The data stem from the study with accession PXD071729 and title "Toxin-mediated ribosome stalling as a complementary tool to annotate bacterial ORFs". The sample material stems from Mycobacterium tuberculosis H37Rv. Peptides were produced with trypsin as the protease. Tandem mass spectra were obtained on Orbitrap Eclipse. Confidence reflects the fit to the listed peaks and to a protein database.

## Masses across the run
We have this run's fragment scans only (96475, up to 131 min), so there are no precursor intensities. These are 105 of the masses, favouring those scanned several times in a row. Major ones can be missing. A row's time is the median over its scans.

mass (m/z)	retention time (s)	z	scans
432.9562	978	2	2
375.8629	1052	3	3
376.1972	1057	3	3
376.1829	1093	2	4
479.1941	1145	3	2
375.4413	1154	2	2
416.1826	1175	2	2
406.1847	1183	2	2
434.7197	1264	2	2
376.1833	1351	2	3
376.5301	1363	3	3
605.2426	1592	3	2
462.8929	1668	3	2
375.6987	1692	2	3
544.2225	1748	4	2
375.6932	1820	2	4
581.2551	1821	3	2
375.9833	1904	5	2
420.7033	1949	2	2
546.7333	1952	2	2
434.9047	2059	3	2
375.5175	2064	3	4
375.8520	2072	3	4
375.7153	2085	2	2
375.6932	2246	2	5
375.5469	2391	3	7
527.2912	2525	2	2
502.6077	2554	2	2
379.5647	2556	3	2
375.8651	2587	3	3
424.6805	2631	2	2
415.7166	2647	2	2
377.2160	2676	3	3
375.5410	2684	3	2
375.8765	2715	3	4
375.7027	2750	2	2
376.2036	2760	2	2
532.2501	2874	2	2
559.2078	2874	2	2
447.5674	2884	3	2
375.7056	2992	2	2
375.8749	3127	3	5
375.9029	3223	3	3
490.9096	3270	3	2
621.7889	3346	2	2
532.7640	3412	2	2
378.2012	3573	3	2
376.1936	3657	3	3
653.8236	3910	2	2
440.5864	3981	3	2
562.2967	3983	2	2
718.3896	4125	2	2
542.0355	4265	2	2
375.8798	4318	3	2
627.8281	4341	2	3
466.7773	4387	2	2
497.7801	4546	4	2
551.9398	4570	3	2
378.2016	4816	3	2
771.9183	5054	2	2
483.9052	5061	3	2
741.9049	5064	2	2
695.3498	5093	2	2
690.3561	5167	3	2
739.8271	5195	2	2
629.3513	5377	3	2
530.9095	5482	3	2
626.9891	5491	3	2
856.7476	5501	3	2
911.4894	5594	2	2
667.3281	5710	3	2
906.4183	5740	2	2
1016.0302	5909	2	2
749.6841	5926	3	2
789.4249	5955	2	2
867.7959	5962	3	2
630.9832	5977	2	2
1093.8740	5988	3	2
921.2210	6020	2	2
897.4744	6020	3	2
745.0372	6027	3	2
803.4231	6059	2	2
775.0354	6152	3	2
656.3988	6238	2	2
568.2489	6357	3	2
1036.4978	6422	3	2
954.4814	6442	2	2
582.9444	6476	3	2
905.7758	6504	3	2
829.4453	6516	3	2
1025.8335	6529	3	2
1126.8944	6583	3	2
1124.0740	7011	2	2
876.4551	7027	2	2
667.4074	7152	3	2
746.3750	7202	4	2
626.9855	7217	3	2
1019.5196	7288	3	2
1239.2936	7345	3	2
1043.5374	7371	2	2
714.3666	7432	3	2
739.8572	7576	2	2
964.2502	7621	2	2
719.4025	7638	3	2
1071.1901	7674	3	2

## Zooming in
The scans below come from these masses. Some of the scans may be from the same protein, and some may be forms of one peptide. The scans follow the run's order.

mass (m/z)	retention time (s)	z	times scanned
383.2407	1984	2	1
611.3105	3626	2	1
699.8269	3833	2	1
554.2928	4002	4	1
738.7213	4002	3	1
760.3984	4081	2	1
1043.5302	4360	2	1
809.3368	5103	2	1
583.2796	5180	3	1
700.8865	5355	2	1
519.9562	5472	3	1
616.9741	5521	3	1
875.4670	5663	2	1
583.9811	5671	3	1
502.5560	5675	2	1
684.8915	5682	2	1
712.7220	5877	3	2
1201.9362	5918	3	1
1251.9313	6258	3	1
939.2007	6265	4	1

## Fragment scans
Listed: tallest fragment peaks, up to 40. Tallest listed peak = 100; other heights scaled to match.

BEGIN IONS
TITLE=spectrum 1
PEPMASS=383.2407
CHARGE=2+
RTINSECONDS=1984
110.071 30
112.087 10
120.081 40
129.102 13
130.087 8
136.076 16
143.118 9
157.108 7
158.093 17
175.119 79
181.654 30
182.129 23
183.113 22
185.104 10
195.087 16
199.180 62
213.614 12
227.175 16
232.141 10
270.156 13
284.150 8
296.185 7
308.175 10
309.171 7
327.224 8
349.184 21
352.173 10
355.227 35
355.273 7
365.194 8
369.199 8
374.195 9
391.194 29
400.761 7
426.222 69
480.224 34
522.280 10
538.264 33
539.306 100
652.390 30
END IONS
Best match: ILLGHGR
Conf.: near certain
Runners-up: none
Fragment ions: y5 = 539.306 | y1 = 175.119 | y4 = 426.222 | a2 = 199.180 | imm H = 110.071 | y6 = 652.390 | y1-NH3 = 158.093 | b2 = 227.175 | internal GH = 195.087 | y5^2 = 270.156 | y4^2 = 213.614 | imm R-NH3 = 112.087 | y2 = 232.141 | y5-NH3 = 522.280 | internal LGH = 308.175 | y3-NH3 = 352.173 | y3 = 369.199 | internal LGHG = 365.194 | b6^2 = 296.185 | y1-H2O = 157.108

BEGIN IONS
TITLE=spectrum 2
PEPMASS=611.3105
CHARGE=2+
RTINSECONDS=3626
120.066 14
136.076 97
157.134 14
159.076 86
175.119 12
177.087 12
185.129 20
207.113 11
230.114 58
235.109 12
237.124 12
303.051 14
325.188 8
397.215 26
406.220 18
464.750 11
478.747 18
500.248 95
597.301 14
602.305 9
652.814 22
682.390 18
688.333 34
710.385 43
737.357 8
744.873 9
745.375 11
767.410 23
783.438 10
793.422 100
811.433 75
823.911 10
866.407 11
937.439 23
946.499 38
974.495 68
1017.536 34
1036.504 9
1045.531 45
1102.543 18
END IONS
Best match: VREDPLTYAGT
Conf.: near certain
Runners-up: none
Fragment ions: b7-H2O = 793.422 | imm Y = 136.076 | b4 = 500.248 | y2-H2O = 159.076 | b7 = 811.433 | b8 = 974.495 | y3-H2O = 230.114 | b9 = 1045.531 | b6 = 710.385 | a8 = 946.499 | a9 = 1017.536 | b7-H2O^2 = 397.215 | a6 = 682.390 | b8-H2O^2 = 478.747 | b7^2 = 406.220 | y1 = 120.066 | b5 = 597.301 | internal YA = 235.109 | y2 = 177.087 | internal YA-CO = 207.113 | a7 = 783.438 | precursor-H2O^2 = 602.305
Likely interfering peptide: IAVAEETAFNR/2 at m/z 610.82, with y1 = 175.119 | b2 = 185.129 | y6 = 737.357 | y7 = 866.407 | y8 = 937.439 | y9 = 1036.504

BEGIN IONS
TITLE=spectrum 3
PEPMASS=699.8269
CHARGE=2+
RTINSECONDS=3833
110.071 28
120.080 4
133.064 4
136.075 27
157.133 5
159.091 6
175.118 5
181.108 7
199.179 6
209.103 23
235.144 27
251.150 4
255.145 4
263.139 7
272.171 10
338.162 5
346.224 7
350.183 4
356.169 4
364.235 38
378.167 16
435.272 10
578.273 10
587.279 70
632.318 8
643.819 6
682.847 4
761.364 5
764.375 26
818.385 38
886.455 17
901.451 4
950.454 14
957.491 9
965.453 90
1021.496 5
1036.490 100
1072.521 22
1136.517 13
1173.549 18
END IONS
Best match: YVDAWGGM(ox)IQSR
Conf.: very likely
Runners-up: none
Fragment ions: a2 = 235.144 | imm Y = 136.075 | y7 = 764.375 | y10-CH4SO = 1072.521 | y8-CH4SO = 886.455 | b3 = 378.167 | y8 = 950.454 | y10 = 1136.517 | y9-CH4SO = 957.491 | y5-H2O = 632.318 | b2 = 263.139 | imm W = 159.091 | y1 = 175.118 | y9 = 1021.496
Likely interfering peptide: LLHAFGEC(cam)TVPR/2 at m/z 700.36, with y2 = 272.171 | b3 = 364.235 | b4 = 435.272 | y6 = 761.364 | y7 = 818.385 | y8 = 965.453 | y9 = 1036.490 | y10 = 1173.549

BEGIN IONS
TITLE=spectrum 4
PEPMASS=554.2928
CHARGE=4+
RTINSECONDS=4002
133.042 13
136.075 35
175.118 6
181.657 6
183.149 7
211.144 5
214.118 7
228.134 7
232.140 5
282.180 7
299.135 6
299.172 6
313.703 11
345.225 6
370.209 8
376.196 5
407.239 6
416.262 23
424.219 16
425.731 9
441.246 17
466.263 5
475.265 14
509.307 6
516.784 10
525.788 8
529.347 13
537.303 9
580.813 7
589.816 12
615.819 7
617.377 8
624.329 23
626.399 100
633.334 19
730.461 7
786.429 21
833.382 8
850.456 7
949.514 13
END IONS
Best match: KANAQHTVVTQSYC(cam)PLALGR
Conf.: near certain
Runners-up: none
Fragment ions: y6 = 626.399 | imm Y = 136.075 | b12-H2O^2 = 624.329 | y4 = 416.262 | y7 = 786.429 | b12^2 = 633.334 | b9^2 = 475.265 | imm C(cam) = 133.042 | b9 = 949.514 | y5 = 529.347 | b11^2 = 589.816 | y6^2 = 313.703 | b10-H2O^2 = 516.784 | b8^2 = 425.731 | b10^2 = 525.788 | internal PL-CO = 183.149 | b11-H2O^2 = 580.813 | b8 = 850.456 | internal PLA = 282.180 | y3 = 345.225 | y1 = 175.118 | b9-H2O^2 = 466.263 | y2 = 232.140 | internal PL = 211.144 | b7^2 = 376.196

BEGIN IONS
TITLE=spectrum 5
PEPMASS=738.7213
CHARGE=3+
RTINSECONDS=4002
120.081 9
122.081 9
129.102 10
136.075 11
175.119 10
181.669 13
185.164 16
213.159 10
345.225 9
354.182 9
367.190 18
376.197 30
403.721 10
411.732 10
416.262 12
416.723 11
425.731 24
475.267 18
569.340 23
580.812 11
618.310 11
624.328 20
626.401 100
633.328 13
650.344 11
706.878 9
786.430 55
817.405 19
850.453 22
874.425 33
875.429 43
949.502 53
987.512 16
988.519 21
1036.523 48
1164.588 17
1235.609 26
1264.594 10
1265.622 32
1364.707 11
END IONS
The same neutral mass as scan 4, at another charge and at about the same time. Shared peaks include that scan's b8^2, b9^2, b12^2, y1, y3, y4, y6 and y7.
Best match: KANAQHTVVTQSYC(cam)PLALGR
Conf.: near certain
Runners-up: none
Fragment ions: y6 = 626.401 | y7 = 786.430 | y8 = 949.502 | y9 = 1036.523 | y11 = 1265.622 | b7^2 = 376.197 | b8^2 = 425.731 | b8 = 850.453 | b12-H2O^2 = 624.328 | b7-H2O^2 = 367.190 | b9^2 = 475.267 | y10 = 1164.588 | b12^2 = 633.328 | y4 = 416.262 | b6 = 650.344 | y12 = 1364.707 | b8-H2O^2 = 416.723 | b11-H2O^2 = 580.812 | imm Y = 136.075 | y1 = 175.119 | y3 = 345.225

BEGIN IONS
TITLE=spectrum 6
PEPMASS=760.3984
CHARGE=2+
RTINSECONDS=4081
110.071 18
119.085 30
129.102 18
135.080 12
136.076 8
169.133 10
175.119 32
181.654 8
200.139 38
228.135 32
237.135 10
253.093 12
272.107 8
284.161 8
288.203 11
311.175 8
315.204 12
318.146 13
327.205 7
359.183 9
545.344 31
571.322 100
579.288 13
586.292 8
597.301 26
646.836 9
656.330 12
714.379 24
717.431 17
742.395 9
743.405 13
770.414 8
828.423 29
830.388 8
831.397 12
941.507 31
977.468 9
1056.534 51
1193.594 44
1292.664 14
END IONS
Best match: NIVHDINPEAEIR
Conf.: near certain
Runners-up: none
Fragment ions: y9 = 1056.534 | y10 = 1193.594 | a2 = 200.139 | b2 = 228.135 | y1 = 175.119 | y8 = 941.507 | y7 = 828.423 | y10^2 = 597.301 | y6 = 714.379 | imm H = 110.071 | y11 = 1292.664 | b5 = 579.288 | internal HD = 253.093 | y2 = 288.203 | internal VH = 237.135 | y11^2 = 646.836 | b3 = 327.205

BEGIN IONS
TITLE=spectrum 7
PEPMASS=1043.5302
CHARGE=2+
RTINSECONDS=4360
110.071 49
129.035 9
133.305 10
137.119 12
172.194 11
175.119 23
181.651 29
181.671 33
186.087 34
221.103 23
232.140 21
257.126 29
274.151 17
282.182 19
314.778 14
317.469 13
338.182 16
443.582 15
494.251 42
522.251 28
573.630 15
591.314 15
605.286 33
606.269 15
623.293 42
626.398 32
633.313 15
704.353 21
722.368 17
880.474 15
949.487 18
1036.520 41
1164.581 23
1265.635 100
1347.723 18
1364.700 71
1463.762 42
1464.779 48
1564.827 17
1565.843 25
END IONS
Against scan 5, the neutral mass is about 128.10 Da lighter. The peaks in common include scan 5's y1, y6, y8, y9, y10, y11 and y12. Shifted by that mass: that scan's b6 to 522.251 (b5 here), b8 to 722.368 (b7 here).
Best match: ANAQHTVVTQSYC(cam)PLALGR
Conf.: near certain
Runners-up: none
Fragment ions: y11 = 1265.635 | y12 = 1364.700 | imm H = 110.071 | b6 = 623.293 | y13 = 1463.762 | y9 = 1036.520 | b2 = 186.087 | b6-H2O = 605.286 | y6 = 626.398 | b3 = 257.126 | b5 = 522.251 | y14+i = 1565.843 | y1 = 175.119 | y10 = 1164.581 | b7-H2O = 704.353 | y2 = 232.140 | internal PLA = 282.182 | y8 = 949.487 | b7 = 722.368 | y14 = 1564.827 | internal HTV = 338.182 | b6-NH3 = 606.269 | y11^2 = 633.313

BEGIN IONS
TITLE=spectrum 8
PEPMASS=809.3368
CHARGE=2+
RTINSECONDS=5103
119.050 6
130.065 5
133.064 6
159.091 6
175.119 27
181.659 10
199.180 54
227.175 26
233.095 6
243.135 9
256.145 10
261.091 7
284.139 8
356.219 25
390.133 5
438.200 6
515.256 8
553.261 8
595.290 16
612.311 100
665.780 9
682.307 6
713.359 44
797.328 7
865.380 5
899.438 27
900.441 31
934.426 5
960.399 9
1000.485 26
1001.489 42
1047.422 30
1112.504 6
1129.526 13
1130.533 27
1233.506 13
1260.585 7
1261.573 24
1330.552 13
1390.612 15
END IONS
Best match: ESAPWSYDEAFC(cam)R
Conf.: near certain
Runners-up: none
Fragment ions: y8 = 1047.422 | y1 = 175.119 | y10 = 1330.552 | y9 = 1233.506 | y7 = 960.399 | y10^2 = 665.780 | y4 = 553.261 | y6 = 797.328 | imm W = 159.091 | y5 = 682.307

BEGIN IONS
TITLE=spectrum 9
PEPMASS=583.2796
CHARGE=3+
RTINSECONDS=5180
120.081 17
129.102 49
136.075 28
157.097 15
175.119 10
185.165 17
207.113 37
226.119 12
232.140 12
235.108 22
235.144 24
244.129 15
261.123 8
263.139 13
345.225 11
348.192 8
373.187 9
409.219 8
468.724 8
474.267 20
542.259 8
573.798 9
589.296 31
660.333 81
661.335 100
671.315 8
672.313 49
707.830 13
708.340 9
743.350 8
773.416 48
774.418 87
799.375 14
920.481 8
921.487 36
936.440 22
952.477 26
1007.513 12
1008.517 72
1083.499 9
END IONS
Best match: VYAAPYFHQFDAYR
Conf.: near certain
Runners-up: none
Fragment ions: y10^2 = 672.313 | imm Y = 136.075 | a2 = 235.144 | y7 = 936.440 | imm F = 120.081 | y6 = 799.375 | y11^2 = 707.830 | b2 = 263.139 | y1 = 175.119 | y8 = 1083.499 | y5 = 671.315 | y12^2 = 743.350 | y7^2 = 468.724 | y3 = 409.219 | y8^2 = 542.259
Likely interfering peptide: GVSFLADEIGR/2 at m/z 582.31, with b2 = 157.097 | y2 = 232.140 | b3 = 244.129 | y3 = 345.225 | y4 = 474.267 | y5 = 589.296 | y6 = 660.333 | y7 = 773.416 | y8 = 920.481 | y9 = 1007.513

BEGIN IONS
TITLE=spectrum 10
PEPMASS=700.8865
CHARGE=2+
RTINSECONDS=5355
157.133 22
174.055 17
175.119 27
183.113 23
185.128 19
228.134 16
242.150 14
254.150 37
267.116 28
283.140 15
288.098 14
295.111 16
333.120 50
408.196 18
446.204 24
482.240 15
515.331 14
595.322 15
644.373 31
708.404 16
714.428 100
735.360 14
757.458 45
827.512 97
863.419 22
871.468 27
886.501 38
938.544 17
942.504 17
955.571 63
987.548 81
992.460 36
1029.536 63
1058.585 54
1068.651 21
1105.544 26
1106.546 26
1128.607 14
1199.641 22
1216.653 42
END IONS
Best match: LAGTATEIEQVLR
Conf.: very likely
Runners-up: none
Fragment ions: y8 = 987.548 | y9 = 1058.585 | y6 = 757.458 | y11 = 1216.653 | y7 = 886.501 | y5 = 644.373 | y1 = 175.119 | a2 = 157.133 | b2 = 185.128 | b3 = 242.150 | y4 = 515.331

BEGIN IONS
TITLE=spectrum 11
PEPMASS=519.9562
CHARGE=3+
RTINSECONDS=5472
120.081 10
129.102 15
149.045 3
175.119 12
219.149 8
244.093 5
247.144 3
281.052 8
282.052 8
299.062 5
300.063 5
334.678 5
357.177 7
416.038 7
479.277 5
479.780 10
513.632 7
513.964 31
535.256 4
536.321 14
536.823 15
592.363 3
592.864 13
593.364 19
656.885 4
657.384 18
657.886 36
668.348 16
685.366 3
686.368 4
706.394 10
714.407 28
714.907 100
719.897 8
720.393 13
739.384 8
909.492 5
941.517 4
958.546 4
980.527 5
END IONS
Best match: FVAFIAGIAPSATHR
Conf.: near certain
Runners-up: none
Fragment ions: y6 = 668.348 | y1 = 175.119 | b7 = 706.394 | imm F = 120.081 | a2 = 219.149 | y7 = 739.384 | y10 = 980.527 | y9 = 909.492 | y6^2 = 334.678 | b2 = 247.144

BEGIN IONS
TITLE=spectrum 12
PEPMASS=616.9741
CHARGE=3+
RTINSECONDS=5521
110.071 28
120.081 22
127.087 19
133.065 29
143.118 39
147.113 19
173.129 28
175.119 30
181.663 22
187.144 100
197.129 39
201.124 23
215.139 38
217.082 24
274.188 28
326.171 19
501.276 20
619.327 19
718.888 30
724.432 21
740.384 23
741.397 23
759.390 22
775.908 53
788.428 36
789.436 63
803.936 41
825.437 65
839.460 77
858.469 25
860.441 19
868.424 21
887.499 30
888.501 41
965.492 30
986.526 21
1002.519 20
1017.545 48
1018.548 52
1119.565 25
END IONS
Best match: unassigned

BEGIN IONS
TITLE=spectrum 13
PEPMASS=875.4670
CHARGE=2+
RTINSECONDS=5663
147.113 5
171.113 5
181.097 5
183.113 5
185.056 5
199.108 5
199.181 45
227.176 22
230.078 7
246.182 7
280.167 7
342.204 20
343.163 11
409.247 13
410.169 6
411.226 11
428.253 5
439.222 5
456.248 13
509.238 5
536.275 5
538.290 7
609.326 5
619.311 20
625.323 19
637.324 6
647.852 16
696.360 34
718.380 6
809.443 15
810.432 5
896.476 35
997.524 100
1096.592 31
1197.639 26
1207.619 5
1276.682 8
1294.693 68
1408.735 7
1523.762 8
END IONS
Best match: LLDNPTVTSIASEYVK
Conf.: near certain
Runners-up: none
Fragment ions: y9 = 997.524 | y12 = 1294.693 | a2 = 199.181 | y8 = 896.476 | y6 = 696.360 | y10 = 1096.592 | y11 = 1197.639 | b2 = 227.176 | b3 = 342.204 | y5 = 625.323 | y12^2 = 647.852 | y7 = 809.443 | b4 = 456.248 | y3 = 409.247 | internal LDN = 343.163 | y14 = 1523.762 | y12-H2O = 1276.682 | internal DN = 230.078 | y4 = 538.290 | y2 = 246.182 | y13 = 1408.735 | b6-NH3 = 637.324 | y1 = 147.113 | b4-NH3 = 439.222 | internal PT = 199.108 | b5-NH3 = 536.275 | internal PT-H2O = 181.097 | internal PT-CO = 171.113 | a4 = 428.253

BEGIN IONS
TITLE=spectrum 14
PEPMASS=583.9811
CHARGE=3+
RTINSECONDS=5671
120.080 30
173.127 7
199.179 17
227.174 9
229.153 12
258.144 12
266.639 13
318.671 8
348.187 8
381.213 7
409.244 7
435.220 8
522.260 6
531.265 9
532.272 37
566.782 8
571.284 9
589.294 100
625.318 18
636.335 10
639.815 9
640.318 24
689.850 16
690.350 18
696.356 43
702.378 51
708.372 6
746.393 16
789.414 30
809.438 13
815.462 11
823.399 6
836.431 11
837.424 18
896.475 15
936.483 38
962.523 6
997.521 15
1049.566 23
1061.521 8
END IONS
Same neutral mass as scan 13, at another charge and at about the same time. Recurring here: scan 13's b2, y3, y5, y6, y7, y8 and y9.
Best match: LLDNPTVTSIASEYVK
Conf.: very likely
Runners-up: none
Fragment ions: y6 = 696.356 | y5 = 625.318 | a2 = 199.179 | y9 = 997.521 | y8 = 896.475 | y7 = 809.438 | y2-NH3 = 229.153 | b6-H2O = 636.335 | b2 = 227.174 | y3 = 409.244
Likely interfering peptide: IDKGEFVFLIGPSGSGK/3 at m/z 584.32, with y4 = 348.187 | y5 = 435.220 | y6 = 532.272 | y7 = 589.294 | b6 = 690.350 | y8 = 702.378 | b7 = 789.414 | y9 = 815.462 | b8 = 936.483 | b9 = 1049.566

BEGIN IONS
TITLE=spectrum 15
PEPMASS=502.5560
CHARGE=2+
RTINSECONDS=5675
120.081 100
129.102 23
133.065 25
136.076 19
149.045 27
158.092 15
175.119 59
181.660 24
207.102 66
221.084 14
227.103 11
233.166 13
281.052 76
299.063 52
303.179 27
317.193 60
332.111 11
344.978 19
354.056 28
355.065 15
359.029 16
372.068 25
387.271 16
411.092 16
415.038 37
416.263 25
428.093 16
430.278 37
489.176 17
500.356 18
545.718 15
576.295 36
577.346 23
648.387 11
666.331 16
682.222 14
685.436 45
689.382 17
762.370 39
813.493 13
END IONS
Best match: no peptide assigned

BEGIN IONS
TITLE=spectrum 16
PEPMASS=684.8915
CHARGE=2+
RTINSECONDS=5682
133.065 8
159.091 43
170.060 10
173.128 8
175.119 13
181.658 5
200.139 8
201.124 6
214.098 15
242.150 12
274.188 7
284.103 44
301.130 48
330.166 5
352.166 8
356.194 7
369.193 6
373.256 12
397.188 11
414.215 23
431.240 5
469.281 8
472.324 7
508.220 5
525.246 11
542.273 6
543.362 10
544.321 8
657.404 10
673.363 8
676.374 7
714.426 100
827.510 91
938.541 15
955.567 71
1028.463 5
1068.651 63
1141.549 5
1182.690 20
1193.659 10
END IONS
Best match: WNLQLGNAVVVR
Conf.: near certain
Runners-up: none
Fragment ions: y7 = 714.426 | y8 = 827.510 | y9 = 955.567 | y10 = 1068.651 | b2 = 301.130 | b2-NH3 = 284.103 | imm W = 159.091 | b3 = 414.215 | y11 = 1182.690 | y9-NH3 = 938.541 | y1 = 175.119 | internal LQ = 242.150 | y3 = 373.256 | b3-NH3 = 397.188 | b4-NH3 = 525.246 | y6 = 657.404 | y5 = 543.362 | y2 = 274.188 | precursor-NH3^2 = 676.374 | internal NLQ = 356.194 | y4 = 472.324 | b4 = 542.273

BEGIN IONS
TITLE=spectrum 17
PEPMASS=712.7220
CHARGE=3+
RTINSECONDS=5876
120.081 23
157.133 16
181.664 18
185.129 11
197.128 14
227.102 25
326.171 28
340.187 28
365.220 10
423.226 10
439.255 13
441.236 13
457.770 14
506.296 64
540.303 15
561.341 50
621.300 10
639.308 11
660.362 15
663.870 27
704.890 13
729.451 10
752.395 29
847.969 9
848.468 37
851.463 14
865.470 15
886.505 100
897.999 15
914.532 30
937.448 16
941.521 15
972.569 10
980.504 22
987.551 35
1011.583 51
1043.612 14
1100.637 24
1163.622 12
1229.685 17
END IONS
Best match: TGPSVGLAC(cam)HLASGVVAAEVLK
Conf.: toss-up
Runners-up: none
Fragment ions: y11 = 1043.612 | y7 = 729.451 | y10 = 972.569 | y17^2 = 847.969
Likely interfering peptide: VPELTPLDPVFAK/2 at m/z 713.40, with b2 = 197.128 | b3 = 326.171 | y3 = 365.220 | b4 = 439.255 | b5 = 540.303 | y5 = 561.341 | b8 = 865.470 | y8 = 886.505 | y9 = 987.551 | y10 = 1100.637 | y11 = 1229.685

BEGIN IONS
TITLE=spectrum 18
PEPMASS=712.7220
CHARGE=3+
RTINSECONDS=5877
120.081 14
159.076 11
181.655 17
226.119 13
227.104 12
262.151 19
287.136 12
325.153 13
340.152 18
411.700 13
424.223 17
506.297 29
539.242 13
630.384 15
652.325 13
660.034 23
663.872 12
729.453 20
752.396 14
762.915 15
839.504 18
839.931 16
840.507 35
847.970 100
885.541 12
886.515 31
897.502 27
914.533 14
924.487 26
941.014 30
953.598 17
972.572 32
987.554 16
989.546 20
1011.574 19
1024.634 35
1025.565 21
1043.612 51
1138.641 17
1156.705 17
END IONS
Best match: TGPSVGLAC(cam)HLASGVVAAEVLK
Conf.: near certain
Runners-up: none
Fragment ions: y17^2 = 847.970 | y11 = 1043.612 | y10 = 972.572 | y19^2 = 941.014 | y18^2 = 897.502 | y20^3 = 660.034 | y7 = 729.453 | y20^2 = 989.546 | y12 = 1156.705 | b5-H2O = 424.223 | y6 = 630.384 | y15^2 = 762.915 | b4-H2O = 325.153 | y9 = 885.541 | b2 = 159.076

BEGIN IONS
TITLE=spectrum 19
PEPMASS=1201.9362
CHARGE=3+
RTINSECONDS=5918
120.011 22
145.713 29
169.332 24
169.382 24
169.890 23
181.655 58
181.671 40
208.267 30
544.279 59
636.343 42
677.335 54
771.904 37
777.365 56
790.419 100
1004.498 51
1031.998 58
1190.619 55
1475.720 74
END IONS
Best match: TGQPGHVLPAEIAEAAPTAGLM(ox)PTSSVNLGNWSASR
Conf.: toss-up
Runners-up: none
Fragment ions: b8 = 790.419 | y14 = 1475.720 | b11^2 = 544.279 | y7 = 777.365 | b7 = 677.335 | y9 = 1004.498 | b13^2 = 636.343 | b16^2 = 771.904

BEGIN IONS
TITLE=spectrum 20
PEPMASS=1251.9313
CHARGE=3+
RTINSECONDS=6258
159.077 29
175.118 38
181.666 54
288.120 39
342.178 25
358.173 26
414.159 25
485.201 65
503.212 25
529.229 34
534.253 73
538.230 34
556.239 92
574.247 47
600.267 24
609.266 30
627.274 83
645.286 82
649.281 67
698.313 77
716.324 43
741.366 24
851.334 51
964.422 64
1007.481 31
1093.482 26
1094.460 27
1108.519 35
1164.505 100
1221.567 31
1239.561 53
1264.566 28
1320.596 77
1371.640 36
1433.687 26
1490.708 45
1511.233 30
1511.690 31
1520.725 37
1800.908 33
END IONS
Best match: TGESGAAAAPSITLNDEHTMPVLGLGVAELSDDETER
Conf.: very likely
Runners-up: none
Fragment ions: y10 = 1164.505 | b7-H2O = 556.239 | b8-H2O = 627.274 | b8 = 645.286 | b9-H2O = 698.313 | y12 = 1320.596 | y4 = 534.253 | y5 = 649.281 | b6-H2O = 485.201 | y8 = 964.422 | y7 = 851.334 | b7 = 574.247 | y14 = 1490.708 | b9 = 716.324 | b3 = 288.120 | y1 = 175.118 | y9-H2O^2 = 538.230 | y28-NH3^2 = 1511.233 | b2 = 159.077 | y13 = 1433.687 | b5-H2O = 414.159 | b6 = 503.212

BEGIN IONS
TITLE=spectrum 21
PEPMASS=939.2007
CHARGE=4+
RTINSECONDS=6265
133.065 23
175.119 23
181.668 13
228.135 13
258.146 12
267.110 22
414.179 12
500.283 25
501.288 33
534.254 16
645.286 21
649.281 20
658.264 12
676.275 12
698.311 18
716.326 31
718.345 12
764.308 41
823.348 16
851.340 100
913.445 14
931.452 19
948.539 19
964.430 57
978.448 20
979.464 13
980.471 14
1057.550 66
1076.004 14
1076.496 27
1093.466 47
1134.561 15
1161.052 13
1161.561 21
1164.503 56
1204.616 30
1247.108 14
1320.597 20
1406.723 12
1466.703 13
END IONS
The same neutral mass as scan 20, at another charge and at about the same time. Shared peaks include scan 20's b9, y1, y4, y5, y7, y8, y10 and y12.
Best match: TGESGAAAAPSITLNDEHTMPVLGLGVAELSDDETER
Conf.: very likely
Runners-up: none
Fragment ions: y7 = 851.340 | y8 = 964.430 | y10 = 1164.503 | y9 = 1093.466 | y6 = 764.308 | b9 = 716.326 | b22^2+i = 1076.496 | y1 = 175.119 | internal EH = 267.110 | b8 = 645.286 | b24^2+i = 1161.561 | y5 = 649.281 | y12 = 1320.597 | b9-H2O = 698.311 | y4 = 534.254 | b22^2 = 1076.004 | b24^2 = 1161.052 | internal LN = 228.135

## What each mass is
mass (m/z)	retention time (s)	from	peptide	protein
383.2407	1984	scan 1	ILLGHGR	moeW
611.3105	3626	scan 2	VREDPLTYAGT	Rv2971
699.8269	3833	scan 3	YVDAWGGM(ox)IQSR	Rv2971
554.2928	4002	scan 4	KANAQHTVVTQSYC(cam)PLALGR	Rv2971
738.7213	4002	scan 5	KANAQHTVVTQSYC(cam)PLALGR	Rv2971
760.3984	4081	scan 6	NIVHDINPEAEIR	moeW
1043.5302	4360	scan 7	ANAQHTVVTQSYC(cam)PLALGR	Rv2971
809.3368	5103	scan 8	ESAPWSYDEAFC(cam)R	moeW
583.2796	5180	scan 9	VYAAPYFHQFDAYR	moeW
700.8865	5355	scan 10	LAGTATEIEQVLR	cobN
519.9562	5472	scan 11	FVAFIAGIAPSATHR	moeW
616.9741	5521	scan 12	not assigned	-
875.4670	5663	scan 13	LLDNPTVTSIASEYVK	Rv2971
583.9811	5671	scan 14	LLDNPTVTSIASEYVK	Rv2971
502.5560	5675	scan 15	not assigned	-
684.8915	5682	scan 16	WNLQLGNAVVVR	Rv2971
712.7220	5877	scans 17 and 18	TGPSVGLAC(cam)HLASGVVAAEVLK	moeW
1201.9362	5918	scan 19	TGQPGHVLPAEIAEAAPTAGLM(ox)PTSSVNLGNWSASR (uncertain)	Rv2239c, if the peptide is right
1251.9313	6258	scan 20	TGESGAAAAPSITLNDEHTMPVLGLGVAELSDDETER	Rv2971
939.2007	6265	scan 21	TGESGAAAAPSITLNDEHTMPVLGLGVAELSDDETER	Rv2971

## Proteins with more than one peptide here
- Scans 1, 6, 8, 9, 11 and 18: 6 peptides of Possible molybdopterin biosynthesis protein MoeW (moeW, P95234). These scans cover residues 15-27, 103-115, 200-214 and 228-270 of its 318 residues. Scan 17 may belong here too.
- Scans 2, 3, 4, 5, 7, 13, 14, 16, 20 and 21: 7 peptides of Aldo-keto reductase Rv2971 (Rv2971, P9WQA5). These scans cover residues 2-38, 124-135, 182-217, 226-237 and 272-282 of its 282 residues.